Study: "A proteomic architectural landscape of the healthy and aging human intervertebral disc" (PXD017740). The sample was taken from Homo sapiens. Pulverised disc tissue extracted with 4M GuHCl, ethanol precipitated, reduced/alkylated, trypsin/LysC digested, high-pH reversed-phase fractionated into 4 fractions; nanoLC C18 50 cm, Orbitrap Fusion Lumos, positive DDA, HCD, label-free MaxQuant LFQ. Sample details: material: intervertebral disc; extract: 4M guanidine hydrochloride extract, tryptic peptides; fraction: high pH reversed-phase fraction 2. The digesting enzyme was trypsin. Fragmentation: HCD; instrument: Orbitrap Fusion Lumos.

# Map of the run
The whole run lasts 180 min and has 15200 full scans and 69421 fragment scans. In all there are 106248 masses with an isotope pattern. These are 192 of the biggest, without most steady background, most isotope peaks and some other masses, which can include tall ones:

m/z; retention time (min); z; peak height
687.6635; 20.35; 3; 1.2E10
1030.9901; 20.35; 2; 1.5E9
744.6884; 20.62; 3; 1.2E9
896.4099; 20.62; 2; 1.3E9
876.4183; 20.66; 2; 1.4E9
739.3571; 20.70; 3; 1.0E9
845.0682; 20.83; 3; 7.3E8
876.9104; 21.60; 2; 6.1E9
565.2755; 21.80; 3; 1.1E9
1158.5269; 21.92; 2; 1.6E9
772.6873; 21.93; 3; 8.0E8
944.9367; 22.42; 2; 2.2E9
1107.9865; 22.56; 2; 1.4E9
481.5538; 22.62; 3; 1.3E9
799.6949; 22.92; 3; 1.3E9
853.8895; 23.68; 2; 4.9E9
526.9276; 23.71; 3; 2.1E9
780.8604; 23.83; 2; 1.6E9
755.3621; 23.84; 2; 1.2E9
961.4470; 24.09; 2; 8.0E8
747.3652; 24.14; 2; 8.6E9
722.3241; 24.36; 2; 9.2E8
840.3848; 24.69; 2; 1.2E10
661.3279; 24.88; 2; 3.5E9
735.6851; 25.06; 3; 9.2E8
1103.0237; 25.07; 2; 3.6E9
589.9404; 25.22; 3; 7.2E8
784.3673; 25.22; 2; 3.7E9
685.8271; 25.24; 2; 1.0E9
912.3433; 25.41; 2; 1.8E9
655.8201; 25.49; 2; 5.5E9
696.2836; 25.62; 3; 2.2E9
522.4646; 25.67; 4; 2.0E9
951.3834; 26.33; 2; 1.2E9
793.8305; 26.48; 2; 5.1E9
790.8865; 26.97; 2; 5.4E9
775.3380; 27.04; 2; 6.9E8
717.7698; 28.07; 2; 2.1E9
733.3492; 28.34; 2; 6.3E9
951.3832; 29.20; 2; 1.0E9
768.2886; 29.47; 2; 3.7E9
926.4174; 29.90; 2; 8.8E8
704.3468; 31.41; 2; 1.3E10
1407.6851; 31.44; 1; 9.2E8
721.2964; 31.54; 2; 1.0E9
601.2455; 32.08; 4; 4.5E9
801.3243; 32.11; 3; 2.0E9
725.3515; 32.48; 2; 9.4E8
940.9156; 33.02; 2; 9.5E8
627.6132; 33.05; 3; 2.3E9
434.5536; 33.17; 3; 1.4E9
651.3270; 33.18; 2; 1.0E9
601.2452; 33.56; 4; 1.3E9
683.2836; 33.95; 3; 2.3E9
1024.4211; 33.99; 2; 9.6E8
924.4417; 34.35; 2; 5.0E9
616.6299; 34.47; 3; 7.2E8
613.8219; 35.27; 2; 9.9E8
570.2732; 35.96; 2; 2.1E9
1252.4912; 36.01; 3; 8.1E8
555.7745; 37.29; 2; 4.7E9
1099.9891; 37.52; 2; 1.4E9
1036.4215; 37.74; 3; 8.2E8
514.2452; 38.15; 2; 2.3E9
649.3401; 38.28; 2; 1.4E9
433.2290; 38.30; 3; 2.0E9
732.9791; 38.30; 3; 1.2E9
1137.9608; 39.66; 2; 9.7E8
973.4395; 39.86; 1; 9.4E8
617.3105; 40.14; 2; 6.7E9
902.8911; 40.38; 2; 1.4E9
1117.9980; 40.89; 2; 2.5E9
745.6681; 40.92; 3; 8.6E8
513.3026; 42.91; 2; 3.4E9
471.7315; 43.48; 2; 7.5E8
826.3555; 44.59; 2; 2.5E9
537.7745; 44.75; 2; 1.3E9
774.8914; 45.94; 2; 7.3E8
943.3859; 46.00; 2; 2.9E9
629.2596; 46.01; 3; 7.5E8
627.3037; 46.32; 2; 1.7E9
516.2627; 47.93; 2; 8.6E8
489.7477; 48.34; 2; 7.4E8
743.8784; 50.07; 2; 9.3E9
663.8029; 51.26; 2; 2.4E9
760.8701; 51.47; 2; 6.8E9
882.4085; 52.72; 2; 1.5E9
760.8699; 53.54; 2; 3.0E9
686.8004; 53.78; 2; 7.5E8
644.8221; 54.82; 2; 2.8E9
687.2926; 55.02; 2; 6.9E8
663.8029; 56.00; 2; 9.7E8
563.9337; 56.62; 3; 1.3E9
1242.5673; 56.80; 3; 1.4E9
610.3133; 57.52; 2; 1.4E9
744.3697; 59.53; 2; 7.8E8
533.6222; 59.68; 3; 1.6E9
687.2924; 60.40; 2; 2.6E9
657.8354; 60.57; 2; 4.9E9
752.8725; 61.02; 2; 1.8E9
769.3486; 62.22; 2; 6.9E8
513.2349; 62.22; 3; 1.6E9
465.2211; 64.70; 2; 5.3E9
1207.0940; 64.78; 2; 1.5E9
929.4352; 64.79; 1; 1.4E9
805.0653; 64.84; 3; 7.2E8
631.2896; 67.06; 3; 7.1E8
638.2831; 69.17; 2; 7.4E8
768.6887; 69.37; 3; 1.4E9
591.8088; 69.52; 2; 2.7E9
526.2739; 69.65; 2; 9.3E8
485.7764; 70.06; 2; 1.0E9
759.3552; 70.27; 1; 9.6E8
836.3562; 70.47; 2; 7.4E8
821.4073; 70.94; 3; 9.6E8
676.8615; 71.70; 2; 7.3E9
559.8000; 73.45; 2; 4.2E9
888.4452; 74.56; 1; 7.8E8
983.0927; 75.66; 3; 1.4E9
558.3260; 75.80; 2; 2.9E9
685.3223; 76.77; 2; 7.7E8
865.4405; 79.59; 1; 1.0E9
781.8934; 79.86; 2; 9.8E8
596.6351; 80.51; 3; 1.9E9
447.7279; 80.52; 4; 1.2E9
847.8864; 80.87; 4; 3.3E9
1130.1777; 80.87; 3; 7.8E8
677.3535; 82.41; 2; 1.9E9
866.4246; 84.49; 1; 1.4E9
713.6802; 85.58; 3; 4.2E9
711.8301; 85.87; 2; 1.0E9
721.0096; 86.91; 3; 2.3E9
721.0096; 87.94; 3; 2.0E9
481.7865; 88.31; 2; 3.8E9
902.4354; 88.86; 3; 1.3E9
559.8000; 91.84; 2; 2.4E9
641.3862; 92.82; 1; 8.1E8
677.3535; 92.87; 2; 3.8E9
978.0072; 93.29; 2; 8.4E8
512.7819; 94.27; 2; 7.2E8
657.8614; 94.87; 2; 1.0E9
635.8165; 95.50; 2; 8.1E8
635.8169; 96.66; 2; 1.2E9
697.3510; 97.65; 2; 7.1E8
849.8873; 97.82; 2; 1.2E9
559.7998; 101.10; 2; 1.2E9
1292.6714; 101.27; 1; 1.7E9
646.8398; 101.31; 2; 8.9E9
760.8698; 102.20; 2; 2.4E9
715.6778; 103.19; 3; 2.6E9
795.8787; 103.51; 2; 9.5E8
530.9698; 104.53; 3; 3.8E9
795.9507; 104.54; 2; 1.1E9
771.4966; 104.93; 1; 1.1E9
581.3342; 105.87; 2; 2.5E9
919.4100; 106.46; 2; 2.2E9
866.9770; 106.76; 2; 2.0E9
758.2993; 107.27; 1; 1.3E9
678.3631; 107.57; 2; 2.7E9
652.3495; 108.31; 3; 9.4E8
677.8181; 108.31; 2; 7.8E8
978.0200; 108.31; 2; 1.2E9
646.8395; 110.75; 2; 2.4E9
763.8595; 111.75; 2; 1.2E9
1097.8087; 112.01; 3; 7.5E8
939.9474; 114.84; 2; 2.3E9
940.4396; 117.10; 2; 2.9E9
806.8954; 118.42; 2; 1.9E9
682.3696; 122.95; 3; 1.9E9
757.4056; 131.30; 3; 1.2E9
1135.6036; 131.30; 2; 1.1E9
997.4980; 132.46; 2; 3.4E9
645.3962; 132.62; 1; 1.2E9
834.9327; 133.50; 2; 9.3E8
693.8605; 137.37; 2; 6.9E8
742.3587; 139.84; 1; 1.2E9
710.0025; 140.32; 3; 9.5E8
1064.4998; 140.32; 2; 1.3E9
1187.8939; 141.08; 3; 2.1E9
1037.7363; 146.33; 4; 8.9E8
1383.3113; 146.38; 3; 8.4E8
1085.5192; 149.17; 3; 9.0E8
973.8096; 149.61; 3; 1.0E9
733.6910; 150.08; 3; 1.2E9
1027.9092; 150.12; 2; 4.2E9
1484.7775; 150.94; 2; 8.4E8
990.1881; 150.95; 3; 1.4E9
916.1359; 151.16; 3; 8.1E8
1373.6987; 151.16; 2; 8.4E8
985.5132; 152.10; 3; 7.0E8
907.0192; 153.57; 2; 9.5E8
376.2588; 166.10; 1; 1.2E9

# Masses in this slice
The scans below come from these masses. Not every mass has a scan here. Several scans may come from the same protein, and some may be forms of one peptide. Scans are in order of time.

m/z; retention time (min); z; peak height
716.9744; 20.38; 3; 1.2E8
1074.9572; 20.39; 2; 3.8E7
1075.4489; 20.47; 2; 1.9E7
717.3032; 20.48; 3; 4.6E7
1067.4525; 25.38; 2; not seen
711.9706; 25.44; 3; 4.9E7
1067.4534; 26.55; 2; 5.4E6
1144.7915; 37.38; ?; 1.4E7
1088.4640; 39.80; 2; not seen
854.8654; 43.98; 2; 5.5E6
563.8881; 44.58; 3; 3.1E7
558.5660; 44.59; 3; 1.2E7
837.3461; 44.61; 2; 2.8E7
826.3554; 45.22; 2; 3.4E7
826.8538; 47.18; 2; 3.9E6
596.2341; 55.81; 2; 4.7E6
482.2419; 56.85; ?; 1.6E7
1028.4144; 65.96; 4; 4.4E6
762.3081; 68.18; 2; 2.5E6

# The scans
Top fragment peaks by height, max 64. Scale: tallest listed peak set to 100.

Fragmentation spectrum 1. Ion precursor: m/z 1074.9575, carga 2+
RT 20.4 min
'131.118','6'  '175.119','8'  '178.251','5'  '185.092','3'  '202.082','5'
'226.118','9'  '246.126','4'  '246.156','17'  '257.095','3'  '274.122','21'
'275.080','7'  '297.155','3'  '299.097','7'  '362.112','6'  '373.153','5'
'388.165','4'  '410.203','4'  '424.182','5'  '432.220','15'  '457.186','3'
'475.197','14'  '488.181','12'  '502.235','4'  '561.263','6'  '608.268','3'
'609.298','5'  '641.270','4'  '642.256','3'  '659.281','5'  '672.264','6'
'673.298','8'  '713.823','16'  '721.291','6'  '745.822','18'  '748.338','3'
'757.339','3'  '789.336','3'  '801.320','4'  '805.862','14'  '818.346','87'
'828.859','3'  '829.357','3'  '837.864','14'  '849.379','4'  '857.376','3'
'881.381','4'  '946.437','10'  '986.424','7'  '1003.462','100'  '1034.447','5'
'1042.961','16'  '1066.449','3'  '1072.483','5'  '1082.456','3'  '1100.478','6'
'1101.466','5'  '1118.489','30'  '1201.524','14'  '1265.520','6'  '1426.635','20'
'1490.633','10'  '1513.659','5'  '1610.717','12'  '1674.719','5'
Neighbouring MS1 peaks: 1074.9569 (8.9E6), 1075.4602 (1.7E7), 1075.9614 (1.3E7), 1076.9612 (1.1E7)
Identified fragments: 1003.462 (y9), 818.346 (y7), 1118.489 (y10), 274.122 (b2), 1426.635 (y13-CH4SO), 745.822 (y13++), 246.156 (y2), 1042.961 (prec-CH4SO++), 713.823 (y13-CH4SO++), 432.220 (y4), 1201.524 (y11-CH4SO), 475.197 (b4), 837.864 (y15++), 805.862 (y15-CH4SO++), 488.181 (int. PQM[Oxidation]N[Deamidated]), 1610.717 (y15-CH4SO), 946.437 (y8), 1490.633 (y13), 226.118 (int. PQ), 673.298 (int. PQM[Oxidation]N[Deamidated]GK), 175.119 (y1), 275.080 (int. C[Carbamidomethyl]N), 362.112 (int. C[Carbamidomethyl]NS), 672.264 (int. PSPQM[Oxidation]N[Deamidated]), 1265.520 (y11), 1100.478 (y10-H2O), 561.263 (y5), 721.291 (y6), 1513.659 (y14-CH4SO), 659.281 (b6), 1674.719 (y15), 1101.466 (y10-NH3), 373.153 (int. PQM[Oxidation]), 202.082 (int. NS), 410.203 (int. PSPQ), 388.165 (b3), 801.320 (y7-NH3), 881.381 (y16++), 849.379 (y16-CH4SO++), 246.126 (a2), 641.270 (b6-H2O), 502.235 (y9++), 642.256 (b6-NH3), 457.186 (b4-H2O), 1082.456 (b10-CH4SO), 829.357 (y15-NH3++), 1066.449 (prec-NH3++), 185.092 (int. SP), 757.339 (y14-CH4SO++), 828.859 (y15-H2O++), 789.336 (y14++)
Sequence: LC[Carbamidomethyl]NSPSPQM[Oxidation]N[Deamidated]GKPC[Carbamidomethyl]EGEAR
Match probability: 95%
Not ruled out: LC[Carbamidomethyl]NSPSP[Oxidation]QMN[Deamidated]GKPC[Carbamidomethyl]EGEAR - 5%

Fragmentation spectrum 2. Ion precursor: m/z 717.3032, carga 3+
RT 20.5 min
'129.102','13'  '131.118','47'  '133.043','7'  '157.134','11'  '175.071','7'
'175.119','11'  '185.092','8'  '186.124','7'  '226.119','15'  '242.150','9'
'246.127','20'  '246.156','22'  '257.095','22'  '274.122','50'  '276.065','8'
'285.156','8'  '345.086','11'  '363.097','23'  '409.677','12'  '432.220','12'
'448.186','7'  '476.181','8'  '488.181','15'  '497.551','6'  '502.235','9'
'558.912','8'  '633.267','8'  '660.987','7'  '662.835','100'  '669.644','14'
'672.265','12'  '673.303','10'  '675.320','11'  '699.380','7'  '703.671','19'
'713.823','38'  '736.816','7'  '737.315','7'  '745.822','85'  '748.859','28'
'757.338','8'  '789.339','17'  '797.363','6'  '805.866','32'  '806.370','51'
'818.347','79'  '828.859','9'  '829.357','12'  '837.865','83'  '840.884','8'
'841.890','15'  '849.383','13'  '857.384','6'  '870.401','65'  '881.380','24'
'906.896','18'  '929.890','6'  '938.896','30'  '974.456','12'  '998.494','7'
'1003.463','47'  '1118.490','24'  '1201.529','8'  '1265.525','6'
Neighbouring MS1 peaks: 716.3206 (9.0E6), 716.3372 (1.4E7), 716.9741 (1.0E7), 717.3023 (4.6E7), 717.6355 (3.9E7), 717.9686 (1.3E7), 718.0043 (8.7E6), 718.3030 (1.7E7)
Against scan 1, the neutral mass is about 0.99 Da heavier. Recurring here: scan 1's y9, y9++, y10, y11, y13++, y14++, y15++ and y16++. Shifted by that mass: that scan's b4 to 476.181.
Identified fragments: 745.822 (y13++), 837.865 (y15++), 818.347 (y7), 806.370 (y15-CH4SO++ iso1), 274.122 (b2), 1003.463 (y9), 713.823 (y13-CH4SO++), 805.866 (y15-CH4SO++), 938.896 (y17++), 881.380 (y16++), 1118.490 (y10), 363.097 (int. C[Carbamidomethyl]N[Deamidated]S), 246.156 (y2), 246.127 (a2), 906.896 (y17-CH4SO++), 789.339 (y14++), 226.119 (int. PQ), 488.181 (int. PQM[Oxidation]N[Deamidated]), 849.383 (y16-CH4SO++), 432.220 (y4), 672.265 (int. PSPQM[Oxidation]N[Deamidated]), 409.677 (y7++), 829.357 (y15-NH3++), 175.119 (y1), 345.086 (int. C[Carbamidomethyl]N[Deamidated]S-H2O), 673.303 (int. PQM[Oxidation]N[Deamidated]GK), 828.859 (y15-H2O++), 502.235 (y9++), 757.338 (y14-CH4SO++), 633.267 (y11++), 185.092 (int. SP), 276.065 (int. C[Carbamidomethyl]N[Deamidated]), 476.181 (b4), 1201.529 (y11-CH4SO), 737.315 (y13-NH3++), 133.043 (immonium C(cam)), 736.816 (y13-H2O++), 448.186 (a4), 186.124 (int. GK), 1265.525 (y11), 929.890 (y17-H2O++)
Sequence: LC[Carbamidomethyl]N[Deamidated]SPSPQM[Oxidation]N[Deamidated]GKPC[Carbamidomethyl]EGEAR
Match probability: 98%

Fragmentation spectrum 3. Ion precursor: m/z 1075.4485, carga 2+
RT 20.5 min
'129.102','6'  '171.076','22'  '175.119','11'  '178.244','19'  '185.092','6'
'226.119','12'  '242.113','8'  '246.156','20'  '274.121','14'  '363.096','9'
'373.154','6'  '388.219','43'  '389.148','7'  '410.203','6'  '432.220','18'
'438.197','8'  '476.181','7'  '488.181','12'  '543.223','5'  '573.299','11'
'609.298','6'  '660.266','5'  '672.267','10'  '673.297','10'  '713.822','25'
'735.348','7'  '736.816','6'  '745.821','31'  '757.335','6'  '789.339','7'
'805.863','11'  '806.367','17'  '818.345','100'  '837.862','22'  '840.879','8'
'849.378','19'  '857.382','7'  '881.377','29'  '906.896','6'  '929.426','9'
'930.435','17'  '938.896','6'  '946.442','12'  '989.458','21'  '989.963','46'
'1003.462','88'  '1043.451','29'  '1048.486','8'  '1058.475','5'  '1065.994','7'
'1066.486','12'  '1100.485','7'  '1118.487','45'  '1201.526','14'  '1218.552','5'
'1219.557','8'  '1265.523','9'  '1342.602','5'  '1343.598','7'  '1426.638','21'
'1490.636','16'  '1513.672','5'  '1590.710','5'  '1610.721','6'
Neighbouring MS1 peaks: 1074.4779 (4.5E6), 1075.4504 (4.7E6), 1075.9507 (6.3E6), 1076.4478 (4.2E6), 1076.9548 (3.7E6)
The same neutral mass as scan 2, in a different charge state and at about the same time. Recurring here: scan 2's y9, y10, y11, y13++, y14++, y15++, y16++ and y17++.
Identified fragments: 818.345 (y7), 1003.462 (y9), 1118.487 (y10), 745.821 (y13++), 1043.451 (prec-CH4SO++), 881.377 (y16++), 713.822 (y13-CH4SO++), 837.862 (y15++), 1426.638 (y13-CH4SO), 246.156 (y2), 849.378 (y16-CH4SO++), 432.220 (y4), 806.367 (y15-CH4SO++ iso1), 1490.636 (y13), 1201.526 (y11-CH4SO), 274.121 (b2), 226.119 (int. PQ), 488.181 (int. PQM[Oxidation]N[Deamidated]), 946.442 (y8), 805.863 (y15-CH4SO++), 175.119 (y1), 673.297 (int. PQM[Oxidation]N[Deamidated]GK), 672.267 (int. PSPQM[Oxidation]N[Deamidated]), 1265.523 (y11), 363.096 (int. C[Carbamidomethyl]N[Deamidated]S), 789.339 (y14++), 1100.485 (y10-H2O), 389.148 (b3), 476.181 (b4), 938.896 (y17++), 906.896 (y17-CH4SO++), 1610.721 (y15-CH4SO), 736.816 (y13-H2O++), 373.154 (int. PQM[Oxidation]), 185.092 (int. SP), 757.335 (y14-CH4SO++), 410.203 (int. PSPQ), 1513.672 (y14-CH4SO), 660.266 (b6)
Sequence: LC[Carbamidomethyl]N[Deamidated]SPSPQM[Oxidation]N[Deamidated]GKPC[Carbamidomethyl]EGEAR
Match probability: 95%

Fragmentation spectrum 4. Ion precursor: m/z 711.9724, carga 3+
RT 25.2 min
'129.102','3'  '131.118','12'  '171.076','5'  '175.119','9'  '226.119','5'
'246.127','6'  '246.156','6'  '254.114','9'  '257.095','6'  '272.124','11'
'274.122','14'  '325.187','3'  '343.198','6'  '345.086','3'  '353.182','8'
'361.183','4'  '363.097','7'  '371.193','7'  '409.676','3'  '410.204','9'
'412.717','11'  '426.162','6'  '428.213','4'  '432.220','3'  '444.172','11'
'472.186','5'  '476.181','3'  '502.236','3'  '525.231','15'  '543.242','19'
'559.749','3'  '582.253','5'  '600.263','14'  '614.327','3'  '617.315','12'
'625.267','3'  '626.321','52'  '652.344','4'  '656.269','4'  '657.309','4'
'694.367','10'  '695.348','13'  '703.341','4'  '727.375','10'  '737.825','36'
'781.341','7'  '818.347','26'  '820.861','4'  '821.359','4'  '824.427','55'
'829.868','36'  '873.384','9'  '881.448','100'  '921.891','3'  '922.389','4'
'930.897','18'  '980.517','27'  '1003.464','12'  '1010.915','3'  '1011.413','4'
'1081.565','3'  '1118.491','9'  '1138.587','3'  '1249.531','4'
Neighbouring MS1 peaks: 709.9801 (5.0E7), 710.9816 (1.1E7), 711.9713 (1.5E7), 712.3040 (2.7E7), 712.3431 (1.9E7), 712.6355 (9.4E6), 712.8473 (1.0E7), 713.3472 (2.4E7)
Compared with scan 1, this peptide measures about 15.01 Da lighter. The peaks in common include scan 1's b2, y1, y2, y4, y7, y9, y9++ and y10.
Identified fragments: 829.868 (y15++), 737.825 (y13++), 818.347 (y7), 930.897 (y17++), 274.122 (b2), 1003.464 (y9), 272.124 (int. SPS), 254.114 (int. SPS-H2O), 873.384 (y16++), 175.119 (y1), 1118.491 (y10), 410.204 (int. PSPQ), 363.097 (int. C[Carbamidomethyl]N[Deamidated]S), 781.341 (y14++), 246.127 (a2), 246.156 (y2), 472.186 (int. PQMN[Deamidated]), 1249.531 (y11), 821.359 (y15-NH3++), 1011.413 (y18++ iso1), 922.389 (y17-NH3++), 656.269 (int. PSPQMN[Deamidated]), 820.861 (y15-H2O++), 502.236 (y9++), 432.220 (y4), 409.676 (y7++), 1010.915 (y18++), 625.267 (y11++), 559.749 (y10++), 921.891 (y17-H2O++), 345.086 (int. C[Carbamidomethyl]N[Deamidated]S-H2O), 476.181 (b4)
Sequence: LC[Carbamidomethyl]N[Deamidated]SPSPQMN[Deamidated]GKPC[Carbamidomethyl]EGEAR
Match probability: 99%

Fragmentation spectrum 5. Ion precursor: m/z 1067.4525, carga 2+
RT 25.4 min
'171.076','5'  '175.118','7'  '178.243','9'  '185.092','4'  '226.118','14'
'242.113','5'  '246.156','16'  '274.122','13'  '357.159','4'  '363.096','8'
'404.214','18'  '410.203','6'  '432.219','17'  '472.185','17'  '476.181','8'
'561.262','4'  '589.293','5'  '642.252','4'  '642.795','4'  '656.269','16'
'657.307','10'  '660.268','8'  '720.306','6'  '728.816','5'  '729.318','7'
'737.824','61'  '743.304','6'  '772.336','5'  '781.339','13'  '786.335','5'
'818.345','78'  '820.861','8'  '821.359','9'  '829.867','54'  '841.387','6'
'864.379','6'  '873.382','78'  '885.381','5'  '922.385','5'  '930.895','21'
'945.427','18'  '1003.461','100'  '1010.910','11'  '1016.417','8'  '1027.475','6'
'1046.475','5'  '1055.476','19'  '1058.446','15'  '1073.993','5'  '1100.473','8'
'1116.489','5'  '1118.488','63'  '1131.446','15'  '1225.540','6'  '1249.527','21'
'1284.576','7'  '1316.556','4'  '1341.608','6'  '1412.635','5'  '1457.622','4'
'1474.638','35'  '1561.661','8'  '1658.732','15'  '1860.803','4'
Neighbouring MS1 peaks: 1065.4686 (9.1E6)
Same neutral mass as scan 4, at another charge and at about the same time. The peaks in common include scan 4's y10, y11, y13++, y14++, y15++, y16++, y17++ and y18++.
Identified fragments: 1003.461 (y9), 818.345 (y7), 873.382 (y16++), 1118.488 (y10), 737.824 (y13++), 829.867 (y15++), 1474.638 (y13), 930.895 (y17++), 1249.527 (y11), 472.185 (int. PQMN[Deamidated]), 432.219 (y4), 656.269 (int. PSPQMN[Deamidated]), 246.156 (y2), 1058.446 (prec-H2O++), 1131.446 (b10), 1658.732 (y15), 226.118 (int. PQ), 274.122 (b2), 781.339 (y14++), 1010.910 (y18++), 821.359 (y15-NH3++), 476.181 (b4), 1100.473 (y10-H2O), 820.861 (y15-H2O++), 660.268 (b6), 1561.661 (y14), 1016.417 (b9), 363.096 (int. C[Carbamidomethyl]N[Deamidated]S), 729.318 (y13-H2O++ iso1), 175.118 (y1), 864.379 (y16-H2O++), 410.203 (int. PSPQ), 885.381 (b8), 772.336 (y14-H2O++), 728.816 (y13-H2O++), 922.385 (y17-NH3++), 1316.556 (b12), 642.252 (b6-H2O), 357.159 (int. PQM), 185.092 (int. SP), 1457.622 (y13-NH3), 561.262 (y5)
Sequence: LC[Carbamidomethyl]N[Deamidated]SPSPQMN[Deamidated]GKPC[Carbamidomethyl]EGEAR
Match probability: 99%

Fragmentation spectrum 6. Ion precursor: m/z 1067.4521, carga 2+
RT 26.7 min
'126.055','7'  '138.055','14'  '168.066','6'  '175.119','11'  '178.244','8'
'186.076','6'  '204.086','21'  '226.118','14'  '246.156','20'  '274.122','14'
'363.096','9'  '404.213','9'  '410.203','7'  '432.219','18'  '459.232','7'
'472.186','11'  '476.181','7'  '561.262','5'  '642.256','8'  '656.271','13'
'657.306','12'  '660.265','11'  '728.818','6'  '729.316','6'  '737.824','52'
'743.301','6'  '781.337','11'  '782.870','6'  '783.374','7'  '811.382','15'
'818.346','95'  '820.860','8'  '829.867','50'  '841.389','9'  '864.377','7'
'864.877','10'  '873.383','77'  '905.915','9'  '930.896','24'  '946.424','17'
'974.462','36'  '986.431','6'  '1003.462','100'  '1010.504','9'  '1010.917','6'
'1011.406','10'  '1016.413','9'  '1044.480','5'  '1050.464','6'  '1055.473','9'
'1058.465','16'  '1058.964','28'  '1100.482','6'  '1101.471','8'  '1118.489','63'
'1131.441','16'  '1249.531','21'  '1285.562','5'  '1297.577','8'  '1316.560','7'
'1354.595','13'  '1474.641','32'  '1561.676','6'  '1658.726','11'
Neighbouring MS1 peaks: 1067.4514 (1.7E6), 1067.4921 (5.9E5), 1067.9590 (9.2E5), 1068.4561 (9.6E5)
Same precursor as scan 5. Shared peaks include scan 5's y13++, y14, y14++, y15, y15++, y16++, y17++ and y18++.
Identified fragments: 1003.462 (y9), 818.346 (y7), 873.383 (y16++), 1118.489 (y10), 737.824 (y13++), 829.867 (y15++), 1474.641 (y13), 930.896 (y17++), 1249.531 (y11), 246.156 (y2), 432.219 (y4), 1131.441 (b10), 226.118 (int. PQ), 274.122 (b2), 656.271 (int. PSPQMN[Deamidated]), 657.306 (int. PQMN[Deamidated]GK), 1658.726 (y15), 781.337 (y14++), 175.119 (y1), 660.265 (b6), 472.186 (int. PQMN[Deamidated]), 864.877 (y16-NH3++), 363.096 (int. C[Carbamidomethyl]N[Deamidated]S), 1016.413 (b9), 642.256 (b6-H2O), 820.860 (y15-H2O++), 1101.471 (y10-NH3), 476.181 (b4), 864.377 (y16-H2O++), 410.203 (int. PSPQ), 1316.560 (b12), 729.316 (y13-NH3++), 1010.917 (y18++), 1100.482 (y10-H2O), 1561.676 (y14), 728.818 (y13-H2O++), 986.431 (y9-NH3), 561.262 (y5)
Sequence: LC[Carbamidomethyl]N[Deamidated]SPSPQMN[Deamidated]GKPC[Carbamidomethyl]EGEAR
Match probability: 99%

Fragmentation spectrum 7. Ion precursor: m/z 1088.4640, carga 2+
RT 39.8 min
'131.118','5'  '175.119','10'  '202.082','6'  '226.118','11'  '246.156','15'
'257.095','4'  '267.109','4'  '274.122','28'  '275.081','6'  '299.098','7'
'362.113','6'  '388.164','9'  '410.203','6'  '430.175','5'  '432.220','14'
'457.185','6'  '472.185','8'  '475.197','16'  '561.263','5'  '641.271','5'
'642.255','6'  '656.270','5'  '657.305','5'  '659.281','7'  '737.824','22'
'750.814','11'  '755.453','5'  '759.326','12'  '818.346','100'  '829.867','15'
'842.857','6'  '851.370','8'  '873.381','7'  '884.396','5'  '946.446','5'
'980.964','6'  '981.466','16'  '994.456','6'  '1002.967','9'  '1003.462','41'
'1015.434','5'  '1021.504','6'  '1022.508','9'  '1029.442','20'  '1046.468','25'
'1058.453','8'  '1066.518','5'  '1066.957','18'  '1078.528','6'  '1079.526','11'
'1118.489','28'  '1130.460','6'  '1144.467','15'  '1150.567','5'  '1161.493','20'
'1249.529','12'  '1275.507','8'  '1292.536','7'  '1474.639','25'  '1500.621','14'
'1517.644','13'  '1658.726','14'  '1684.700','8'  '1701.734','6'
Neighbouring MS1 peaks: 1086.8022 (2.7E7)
Identified fragments: no ion series assigned
Sequence: no confident match

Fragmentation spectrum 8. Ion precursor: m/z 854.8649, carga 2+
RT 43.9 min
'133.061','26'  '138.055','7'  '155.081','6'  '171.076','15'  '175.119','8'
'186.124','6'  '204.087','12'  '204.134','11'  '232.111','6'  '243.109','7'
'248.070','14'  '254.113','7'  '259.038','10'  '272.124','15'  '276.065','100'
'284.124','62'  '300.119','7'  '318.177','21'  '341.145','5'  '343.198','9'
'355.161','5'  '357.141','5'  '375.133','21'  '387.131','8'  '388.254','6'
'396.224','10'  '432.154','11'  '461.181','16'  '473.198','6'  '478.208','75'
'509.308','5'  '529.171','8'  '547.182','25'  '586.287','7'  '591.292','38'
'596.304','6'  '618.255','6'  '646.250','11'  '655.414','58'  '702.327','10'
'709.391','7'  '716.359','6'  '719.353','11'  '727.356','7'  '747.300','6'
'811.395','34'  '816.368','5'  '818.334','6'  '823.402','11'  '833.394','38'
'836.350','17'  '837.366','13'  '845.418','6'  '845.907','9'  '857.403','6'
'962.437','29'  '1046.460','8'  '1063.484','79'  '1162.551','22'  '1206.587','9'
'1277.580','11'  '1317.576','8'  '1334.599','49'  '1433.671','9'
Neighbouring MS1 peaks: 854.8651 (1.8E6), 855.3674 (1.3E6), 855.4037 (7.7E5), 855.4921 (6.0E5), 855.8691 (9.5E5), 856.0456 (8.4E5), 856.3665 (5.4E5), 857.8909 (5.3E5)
Identified fragments: no ion series assigned
Sequence: not identified

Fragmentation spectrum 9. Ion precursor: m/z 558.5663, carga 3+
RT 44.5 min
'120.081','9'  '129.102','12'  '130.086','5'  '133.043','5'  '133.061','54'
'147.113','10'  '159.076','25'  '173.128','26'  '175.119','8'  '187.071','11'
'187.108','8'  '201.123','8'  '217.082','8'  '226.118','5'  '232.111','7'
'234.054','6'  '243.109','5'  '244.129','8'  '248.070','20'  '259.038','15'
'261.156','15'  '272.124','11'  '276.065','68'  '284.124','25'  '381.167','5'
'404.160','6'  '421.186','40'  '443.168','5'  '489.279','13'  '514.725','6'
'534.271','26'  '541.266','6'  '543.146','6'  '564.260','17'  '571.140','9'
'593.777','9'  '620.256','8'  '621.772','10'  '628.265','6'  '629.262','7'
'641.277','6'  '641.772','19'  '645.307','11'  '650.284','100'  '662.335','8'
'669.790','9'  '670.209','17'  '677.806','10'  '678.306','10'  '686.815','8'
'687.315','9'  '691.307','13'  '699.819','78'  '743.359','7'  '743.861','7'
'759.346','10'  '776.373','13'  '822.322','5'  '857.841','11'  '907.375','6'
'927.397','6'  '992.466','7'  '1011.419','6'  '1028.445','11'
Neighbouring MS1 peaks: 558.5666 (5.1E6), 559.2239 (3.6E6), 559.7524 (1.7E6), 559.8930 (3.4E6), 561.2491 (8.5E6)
Identified fragments: 650.284 (y11++), 699.819 (y12++), 276.065 (b2), 421.186 (y3), 534.271 (y4), 173.128 (int. VT-CO), 248.070 (a2), 641.772 (y11-NH3++), 564.260 (y9++), 261.156 (y2), 776.373 (y6), 691.307 (y12-NH3++), 129.102 (y1-H2O), 272.124 (int. VGD), 1028.445 (y8), 645.307 (y5-NH3), 621.772 (y10++), 759.346 (y6-NH3), 147.113 (y1), 201.123 (int. VT), 244.129 (y2-NH3), 662.335 (y5), 514.725 (y8++), 404.160 (y3-NH3), 641.277 (y11-H2O++), 927.397 (y7), 1011.419 (y8-NH3), 133.043 (immonium C(cam)), 243.109 (int. NQ), 130.086 (y1-NH3)
Sequence: DC[Carbamidomethyl]VGDVTENQIC[Carbamidomethyl]NK with a sodium ion in place of a proton (+21.982 Da) (unlocalised)
Match probability: 90%

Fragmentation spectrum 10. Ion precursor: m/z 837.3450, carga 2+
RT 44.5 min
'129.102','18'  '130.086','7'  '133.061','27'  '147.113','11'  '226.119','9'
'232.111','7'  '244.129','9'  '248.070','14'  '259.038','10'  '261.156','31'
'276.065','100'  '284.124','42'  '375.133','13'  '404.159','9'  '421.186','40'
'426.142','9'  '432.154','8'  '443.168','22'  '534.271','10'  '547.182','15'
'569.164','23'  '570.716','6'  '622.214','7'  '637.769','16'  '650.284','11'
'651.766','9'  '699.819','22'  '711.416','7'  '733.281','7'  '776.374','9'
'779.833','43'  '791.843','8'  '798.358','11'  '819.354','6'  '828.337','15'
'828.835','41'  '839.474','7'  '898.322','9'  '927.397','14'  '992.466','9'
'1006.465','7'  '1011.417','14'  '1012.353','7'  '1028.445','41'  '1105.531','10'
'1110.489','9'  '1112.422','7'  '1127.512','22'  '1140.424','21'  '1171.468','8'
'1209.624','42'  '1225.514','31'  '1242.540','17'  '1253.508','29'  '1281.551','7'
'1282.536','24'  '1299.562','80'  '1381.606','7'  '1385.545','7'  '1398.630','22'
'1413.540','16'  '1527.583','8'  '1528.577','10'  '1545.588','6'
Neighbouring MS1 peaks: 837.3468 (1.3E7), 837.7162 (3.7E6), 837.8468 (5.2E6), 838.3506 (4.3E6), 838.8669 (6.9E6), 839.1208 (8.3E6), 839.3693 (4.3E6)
Same neutral mass as scan 9, in a different charge state and at about the same time. The peaks in common include scan 9's y2, y3, y4, y6, y7, y8, y11++ and y12++.
Identified fragments: 276.065 (b2), 1299.562 (y11), 779.833 (y13++), 828.835 (prec-NH3++), 1028.445 (y8), 421.186 (y3), 1225.514 (y10-NH3), 261.156 (y2), 1253.508 (b11), 1282.536 (y11-NH3), 699.819 (y12++), 1398.630 (y12), 1127.512 (y9), 1140.424 (b10), 129.102 (y1-H2O), 1242.540 (y10), 1413.540 (b12), 547.182 (b5), 828.337 (prec-H2O++), 1011.417 (y8-NH3), 248.070 (a2), 927.397 (y7), 375.133 (b3), 650.284 (y11++), 147.113 (y1), 534.271 (y4), 1528.577 (b13 iso1), 1110.489 (y9-NH3), 404.159 (y3-NH3), 898.322 (b8), 244.129 (y2-NH3), 776.374 (y6), 1527.583 (b13), 432.154 (b4), 1385.545 (a12), 1281.551 (y11-H2O), 1112.422 (a10), 1381.606 (y12-NH3), 130.086 (y1-NH3)
Sequence: DC[Carbamidomethyl]VGDVTENQIC[Carbamidomethyl]NK, carrying a sodium ion in place of a proton (+21.982 Da) at an undetermined site
Match probability: 90%

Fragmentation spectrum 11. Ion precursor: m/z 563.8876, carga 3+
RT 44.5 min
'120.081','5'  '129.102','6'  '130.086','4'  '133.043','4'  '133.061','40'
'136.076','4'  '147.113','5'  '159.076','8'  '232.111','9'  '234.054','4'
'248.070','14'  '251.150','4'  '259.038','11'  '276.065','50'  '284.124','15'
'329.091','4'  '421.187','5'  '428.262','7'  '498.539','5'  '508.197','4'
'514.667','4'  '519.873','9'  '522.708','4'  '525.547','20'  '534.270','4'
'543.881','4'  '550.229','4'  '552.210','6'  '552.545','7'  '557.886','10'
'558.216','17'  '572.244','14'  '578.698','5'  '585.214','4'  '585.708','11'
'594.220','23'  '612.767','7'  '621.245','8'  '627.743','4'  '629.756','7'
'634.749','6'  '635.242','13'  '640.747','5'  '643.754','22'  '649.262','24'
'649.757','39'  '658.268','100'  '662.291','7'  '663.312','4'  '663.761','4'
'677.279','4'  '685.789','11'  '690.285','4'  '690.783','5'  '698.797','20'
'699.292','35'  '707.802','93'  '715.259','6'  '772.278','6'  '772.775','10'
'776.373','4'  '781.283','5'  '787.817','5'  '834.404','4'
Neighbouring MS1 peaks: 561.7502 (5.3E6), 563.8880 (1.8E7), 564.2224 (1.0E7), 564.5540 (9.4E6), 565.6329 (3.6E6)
Compared with scan 9, this peptide measures about 15.96 Da heavier. Shared peaks include scan 9's b2, y1, y3, y4 and y6. Shifted by that mass, divided by the ion's charge: that scan's y8++ to 522.708, y9++ to 572.244, y10++ to 629.756, y11++ to 658.268, y12++ to 707.802.
Identified fragments: 658.268 (y11++), 707.802 (y12++), 276.065 (b2), 649.757 (y11-NH3++), 699.292 (y12-NH3++), 649.262 (y11-H2O++), 525.547 (y13+++), 698.797 (y12-H2O++), 558.216 (prec-NH3+++), 248.070 (a2), 572.244 (y9++), 557.886 (prec-H2O+++), 621.245 (y10-NH3++), 629.756 (y10++), 129.102 (y1-H2O), 147.113 (y1), 421.187 (y3), 787.817 (y13++), 133.043 (immonium C(cam)), 130.086 (y1-NH3), 522.708 (y8++), 776.373 (y6), 534.270 (y4)
Sequence: DC[Carbamidomethyl]VGDVTENQIC[Carbamidomethyl]NK with a calcium ion in place of two protons (+37.947 Da) (unlocalised)
Match probability: 90%

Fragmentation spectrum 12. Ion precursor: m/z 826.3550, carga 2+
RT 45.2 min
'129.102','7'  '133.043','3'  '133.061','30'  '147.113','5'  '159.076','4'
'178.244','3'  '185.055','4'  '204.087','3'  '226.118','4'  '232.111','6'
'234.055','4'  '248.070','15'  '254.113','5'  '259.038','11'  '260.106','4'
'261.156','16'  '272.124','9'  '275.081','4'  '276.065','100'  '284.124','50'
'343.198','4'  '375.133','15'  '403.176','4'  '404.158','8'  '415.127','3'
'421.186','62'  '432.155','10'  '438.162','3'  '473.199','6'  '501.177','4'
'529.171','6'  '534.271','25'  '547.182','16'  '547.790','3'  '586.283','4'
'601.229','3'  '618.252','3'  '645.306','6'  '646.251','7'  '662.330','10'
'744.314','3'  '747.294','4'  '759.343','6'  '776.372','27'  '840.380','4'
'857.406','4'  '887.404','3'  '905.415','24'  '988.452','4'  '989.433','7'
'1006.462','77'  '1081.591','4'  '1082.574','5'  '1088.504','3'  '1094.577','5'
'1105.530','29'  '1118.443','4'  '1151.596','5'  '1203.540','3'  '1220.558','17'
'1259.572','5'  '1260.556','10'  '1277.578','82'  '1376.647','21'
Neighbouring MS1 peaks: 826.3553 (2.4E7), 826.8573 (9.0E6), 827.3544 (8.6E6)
Relative to scan 10, this peptide measures about 21.98 Da lighter. Shared peaks include that scan's b3, b4, b5, y1, y2, y3, y4 and y6. Shifted by that mass: scan 10's b10 to 1118.443, y7 to 905.415, y8 to 1006.462, y9 to 1105.530, y10 to 1220.558.
Identified fragments: 276.065 (b2), 1277.578 (y11), 1006.462 (y8), 421.186 (y3), 1105.530 (y9), 776.372 (y6), 534.271 (y4), 905.415 (y7), 1376.647 (y12), 1220.558 (y10), 547.182 (b5), 261.156 (y2), 248.070 (a2), 375.133 (b3), 432.155 (b4), 1260.556 (y11-NH3), 662.330 (y5), 272.124 (int. VGD), 404.158 (y3-NH3), 129.102 (y1-H2O), 646.251 (b6), 989.433 (y8-NH3), 529.171 (b5-H2O), 645.306 (y5-NH3), 759.343 (y6-NH3), 473.199 (int. TENQ), 232.111 (int. C[Carbamidomethyl]V-CO), 1259.572 (y11-H2O), 147.113 (y1), 988.452 (y8-H2O), 747.294 (b7), 403.176 (y3-H2O), 1118.443 (b10), 260.106 (int. C[Carbamidomethyl]V), 275.081 (int. C[Carbamidomethyl]N), 887.404 (y7-H2O), 133.043 (immonium C(cam)), 1088.504 (y9-NH3), 618.252 (a6), 1203.540 (y10-NH3)
Sequence: DC[Carbamidomethyl]VGDVTENQIC[Carbamidomethyl]NK
Match probability: 99%

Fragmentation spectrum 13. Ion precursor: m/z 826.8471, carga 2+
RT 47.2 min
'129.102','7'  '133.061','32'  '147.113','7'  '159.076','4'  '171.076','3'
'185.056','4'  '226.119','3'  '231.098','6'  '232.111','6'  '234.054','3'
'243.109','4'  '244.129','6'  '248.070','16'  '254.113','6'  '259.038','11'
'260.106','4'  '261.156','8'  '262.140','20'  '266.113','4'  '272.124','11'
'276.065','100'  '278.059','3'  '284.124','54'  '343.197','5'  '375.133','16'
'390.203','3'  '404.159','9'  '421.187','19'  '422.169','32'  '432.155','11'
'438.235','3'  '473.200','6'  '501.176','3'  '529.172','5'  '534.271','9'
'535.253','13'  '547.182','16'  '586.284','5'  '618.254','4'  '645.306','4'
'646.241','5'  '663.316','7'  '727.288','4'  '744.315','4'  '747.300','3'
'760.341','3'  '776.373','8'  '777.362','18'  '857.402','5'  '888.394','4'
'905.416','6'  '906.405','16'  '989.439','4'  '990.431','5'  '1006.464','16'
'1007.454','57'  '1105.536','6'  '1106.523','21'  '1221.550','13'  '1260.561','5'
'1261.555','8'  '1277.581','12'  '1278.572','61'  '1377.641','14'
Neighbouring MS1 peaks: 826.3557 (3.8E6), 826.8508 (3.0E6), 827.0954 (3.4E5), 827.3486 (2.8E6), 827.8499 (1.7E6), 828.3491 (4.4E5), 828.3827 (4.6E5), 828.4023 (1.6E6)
Against scan 12, this peptide measures about 0.98 Da heavier. The peaks in common include that scan's b4, b5, b6, b7, y1, y2, y3 and y4. Shifted by that mass: that scan's y5 to 663.316, y6 to 777.362, y7 to 906.405, y8 to 1007.454, y9 to 1106.523.
Identified fragments: 276.065 (b2), 1278.572 (y11), 1007.454 (y8), 1106.523 (y9), 421.187 (y3), 777.362 (y6), 547.182 (b5), 906.405 (y7), 248.070 (a2), 375.133 (b3), 1377.641 (y12), 1221.550 (y10), 432.155 (b4), 272.124 (int. VGD), 534.271 (y4), 404.159 (y3-NH3), 1261.555 (y11-NH3), 261.156 (y2), 129.102 (y1-H2O), 147.113 (y1), 663.316 (y5), 244.129 (y2-NH3), 231.098 (int. TE), 232.111 (int. C[Carbamidomethyl]V-CO), 529.172 (b5-H2O), 1260.561 (y11-H2O), 646.241 (b6), 990.431 (y8-NH3), 260.106 (int. C[Carbamidomethyl]V), 618.254 (a6), 888.394 (y7-H2O), 989.439 (y8-H2O), 747.300 (b7), 760.341 (y6-NH3)
Sequence: DC[Carbamidomethyl]VGDVTENQ[Deamidated]IC[Carbamidomethyl]NK
Match probability: 55%
Not ruled out: DC[Carbamidomethyl]VGDVTENQIC[Carbamidomethyl]N[Deamidated]K - 30%; DC[Carbamidomethyl]VGDVTEN[Deamidated]QIC[Carbamidomethyl]NK - 10%

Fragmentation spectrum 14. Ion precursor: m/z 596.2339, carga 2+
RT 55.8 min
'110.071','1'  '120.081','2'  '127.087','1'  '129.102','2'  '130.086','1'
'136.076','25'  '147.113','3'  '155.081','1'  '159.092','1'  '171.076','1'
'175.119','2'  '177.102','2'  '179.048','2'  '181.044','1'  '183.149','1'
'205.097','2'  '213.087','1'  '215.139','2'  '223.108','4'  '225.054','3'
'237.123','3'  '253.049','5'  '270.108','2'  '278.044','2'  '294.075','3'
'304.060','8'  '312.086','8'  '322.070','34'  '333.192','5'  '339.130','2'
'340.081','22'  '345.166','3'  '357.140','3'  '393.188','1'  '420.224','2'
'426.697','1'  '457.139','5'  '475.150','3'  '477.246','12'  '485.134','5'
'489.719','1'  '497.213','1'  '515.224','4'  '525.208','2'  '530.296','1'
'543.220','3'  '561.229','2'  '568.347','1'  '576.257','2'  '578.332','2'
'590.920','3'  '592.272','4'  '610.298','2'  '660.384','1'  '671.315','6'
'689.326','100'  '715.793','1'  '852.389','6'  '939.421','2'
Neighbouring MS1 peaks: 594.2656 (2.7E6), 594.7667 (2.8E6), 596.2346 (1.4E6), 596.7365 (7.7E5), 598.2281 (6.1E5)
Identified fragments: 689.326 (y6), 322.070 (b3-H2O), 136.076 (immonium Y), 340.081 (b3), 477.246 (y4), 312.086 (a3), 671.315 (y6-H2O), 852.389 (y7), 485.134 (b4-H2O), 253.049 (b2), 333.192 (y2), 592.272 (y5), 543.220 (int. PDGSW), 345.166 (y6++), 357.140 (int. PDGS), 147.113 (y1), 225.054 (a2), 270.108 (int. PDG), 129.102 (y1-H2O), 939.421 (y8), 420.224 (y3), 159.092 (immonium W), 130.086 (y1-NH3), 426.697 (y7++), 213.087 (int. PD)
Sequence: C[Trioxidation]TSYPDGSWK
Match probability: 85%
Not ruled out: something else - 15%

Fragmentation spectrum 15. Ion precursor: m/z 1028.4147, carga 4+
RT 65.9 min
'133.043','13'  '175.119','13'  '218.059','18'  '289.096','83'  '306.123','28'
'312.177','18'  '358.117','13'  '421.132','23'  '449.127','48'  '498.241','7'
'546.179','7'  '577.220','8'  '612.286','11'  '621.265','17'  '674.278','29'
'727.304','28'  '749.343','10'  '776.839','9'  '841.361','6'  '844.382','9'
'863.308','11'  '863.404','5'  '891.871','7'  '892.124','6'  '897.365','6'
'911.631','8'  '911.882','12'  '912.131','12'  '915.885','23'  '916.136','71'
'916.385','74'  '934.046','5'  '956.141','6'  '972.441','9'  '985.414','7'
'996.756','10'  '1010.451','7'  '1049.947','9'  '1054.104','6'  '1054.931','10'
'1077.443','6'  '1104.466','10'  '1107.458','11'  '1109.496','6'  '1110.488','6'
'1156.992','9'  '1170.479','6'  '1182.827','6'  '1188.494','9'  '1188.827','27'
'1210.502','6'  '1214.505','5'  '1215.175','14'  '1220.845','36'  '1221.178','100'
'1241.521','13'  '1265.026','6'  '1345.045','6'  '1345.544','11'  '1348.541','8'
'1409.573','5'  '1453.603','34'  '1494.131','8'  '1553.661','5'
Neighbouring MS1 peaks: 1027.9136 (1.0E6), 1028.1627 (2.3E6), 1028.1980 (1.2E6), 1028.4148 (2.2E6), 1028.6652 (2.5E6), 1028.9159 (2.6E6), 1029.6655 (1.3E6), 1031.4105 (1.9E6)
Identified fragments: 1221.178 (y32+++ iso1), 289.096 (b3), 449.127 (b4), 1220.845 (y32+++), 1453.603 (y12), 727.304 (y12++), 1188.827 (y31+++ iso1), 421.132 (a4), 312.177 (y2), 218.059 (b2), 621.265 (y10++), 1241.521 (y10), 133.043 (a1), 175.119 (y1), 1345.544 (y22++ iso1), 612.286 (y5), 863.308 (b8), 1107.458 (y18++), 749.343 (y6), 1188.494 (y31+++), 776.839 (y13++), 1049.947 (y17++), 1156.992 (y19++), 577.220 (int. PGYSGN[Deamidated]), 1494.131 (y25++), 1010.451 (y8), 498.241 (y4), 985.414 (y16++), 546.179 (b5), 1265.026 (y21++), 1345.045 (y22++), 1170.479 (y9), 841.361 (y14++), 1214.505 (y20++)
Sequence: C[Carbamidomethyl]GAC[Carbamidomethyl]PPGYSGN[Deamidated]GIQC[Carbamidomethyl]TDVDEC[Carbamidomethyl]KEVPDAC[Carbamidomethyl]FNHNGEHR isolated at M+2
Match probability: 85%
Not ruled out: something else - 15%

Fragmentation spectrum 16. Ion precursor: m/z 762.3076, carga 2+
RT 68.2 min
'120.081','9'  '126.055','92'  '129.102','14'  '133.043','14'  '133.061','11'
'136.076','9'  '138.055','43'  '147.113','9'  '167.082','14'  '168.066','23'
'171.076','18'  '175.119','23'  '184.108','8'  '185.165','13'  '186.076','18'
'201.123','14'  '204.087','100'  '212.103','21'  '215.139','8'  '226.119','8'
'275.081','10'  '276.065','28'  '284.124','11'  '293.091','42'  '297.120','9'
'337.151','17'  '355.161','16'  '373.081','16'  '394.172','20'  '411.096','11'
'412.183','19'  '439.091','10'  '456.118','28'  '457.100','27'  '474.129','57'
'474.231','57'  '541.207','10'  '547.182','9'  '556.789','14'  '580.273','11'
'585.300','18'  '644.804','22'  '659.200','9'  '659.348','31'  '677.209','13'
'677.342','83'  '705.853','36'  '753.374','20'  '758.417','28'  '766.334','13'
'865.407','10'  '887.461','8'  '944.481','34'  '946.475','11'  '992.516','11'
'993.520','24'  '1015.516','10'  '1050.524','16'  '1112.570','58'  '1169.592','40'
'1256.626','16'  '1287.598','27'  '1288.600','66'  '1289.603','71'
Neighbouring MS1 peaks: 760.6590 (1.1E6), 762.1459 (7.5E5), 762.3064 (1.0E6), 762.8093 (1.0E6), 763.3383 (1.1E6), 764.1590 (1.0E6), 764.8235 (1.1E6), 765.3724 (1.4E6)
Compared with scan 12, this peptide measures about 128.09 Da lighter. Recurring here: scan 12's b2 and b5. Shifted by that mass: that scan's y2 to 133.061 (y1 here), y3 to 293.091 (y2 here).
Identified fragments: 293.091 (y2), 276.065 (b2), 133.043 (immonium C(cam)), 133.061 (y1), 275.081 (y2-H2O), 547.182 (b5)
Sequence: DC[Carbamidomethyl]VGDVTENQIC[Carbamidomethyl]N
Match probability: 70%
Not ruled out: something else - 30%

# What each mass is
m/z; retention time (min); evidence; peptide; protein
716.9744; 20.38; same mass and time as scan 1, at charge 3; LC[Carbamidomethyl]NSPSPQM[Oxidation]N[Deamidated]GKPC[Carbamidomethyl]EGEAR (site uncertain); THBS1
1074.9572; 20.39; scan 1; LC[Carbamidomethyl]NSPSPQM[Oxidation]N[Deamidated]GKPC[Carbamidomethyl]EGEAR (site uncertain); THBS1
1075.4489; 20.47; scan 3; LC[Carbamidomethyl]N[Deamidated]SPSPQM[Oxidation]N[Deamidated]GKPC[Carbamidomethyl]EGEAR; THBS1
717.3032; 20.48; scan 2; LC[Carbamidomethyl]N[Deamidated]SPSPQM[Oxidation]N[Deamidated]GKPC[Carbamidomethyl]EGEAR; THBS1
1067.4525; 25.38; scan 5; LC[Carbamidomethyl]N[Deamidated]SPSPQMN[Deamidated]GKPC[Carbamidomethyl]EGEAR; THBS1
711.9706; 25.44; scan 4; LC[Carbamidomethyl]N[Deamidated]SPSPQMN[Deamidated]GKPC[Carbamidomethyl]EGEAR; THBS1
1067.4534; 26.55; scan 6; LC[Carbamidomethyl]N[Deamidated]SPSPQMN[Deamidated]GKPC[Carbamidomethyl]EGEAR; THBS1
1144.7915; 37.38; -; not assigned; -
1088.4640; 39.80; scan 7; not assigned; -
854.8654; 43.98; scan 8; not assigned; -
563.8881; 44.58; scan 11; DC[Carbamidomethyl]VGDVTENQIC[Carbamidomethyl]NK plus a calcium ion in place of two protons (+37.947 Da), site not determined; THBS1
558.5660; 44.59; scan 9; DC[Carbamidomethyl]VGDVTENQIC[Carbamidomethyl]NK and a sodium ion in place of a proton (+21.982 Da), position not fixed by the fragments; THBS1
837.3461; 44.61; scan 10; DC[Carbamidomethyl]VGDVTENQIC[Carbamidomethyl]NK, carrying a sodium ion in place of a proton (+21.982 Da) at an undetermined site; THBS1
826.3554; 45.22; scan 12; DC[Carbamidomethyl]VGDVTENQIC[Carbamidomethyl]NK; THBS1
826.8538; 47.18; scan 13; DC[Carbamidomethyl]VGDVTENQ[Deamidated]IC[Carbamidomethyl]NK (site uncertain); THBS1
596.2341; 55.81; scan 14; C[Trioxidation]TSYPDGSWK; THBS1
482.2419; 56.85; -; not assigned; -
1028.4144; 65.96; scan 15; C[Carbamidomethyl]GAC[Carbamidomethyl]PPGYSGN[Deamidated]GIQC[Carbamidomethyl]TDVDEC[Carbamidomethyl]KEVPDAC[Carbamidomethyl]FNHNGEHR isolated at M+2; THBS1
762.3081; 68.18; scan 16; DC[Carbamidomethyl]VGDVTENQIC[Carbamidomethyl]N (uncertain); THBS1, if the peptide is right

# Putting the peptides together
- Scans 1, 2, 3, 4, 5, 6, 9, 10, 11, 12, 13, 14 and 15: 4 peptides of Thrombospondin-1 (THBS1, P07996). These scans cover residues 461-479, 530-543 and 562-607 of its 1170 residues. Scan 16 may belong here too.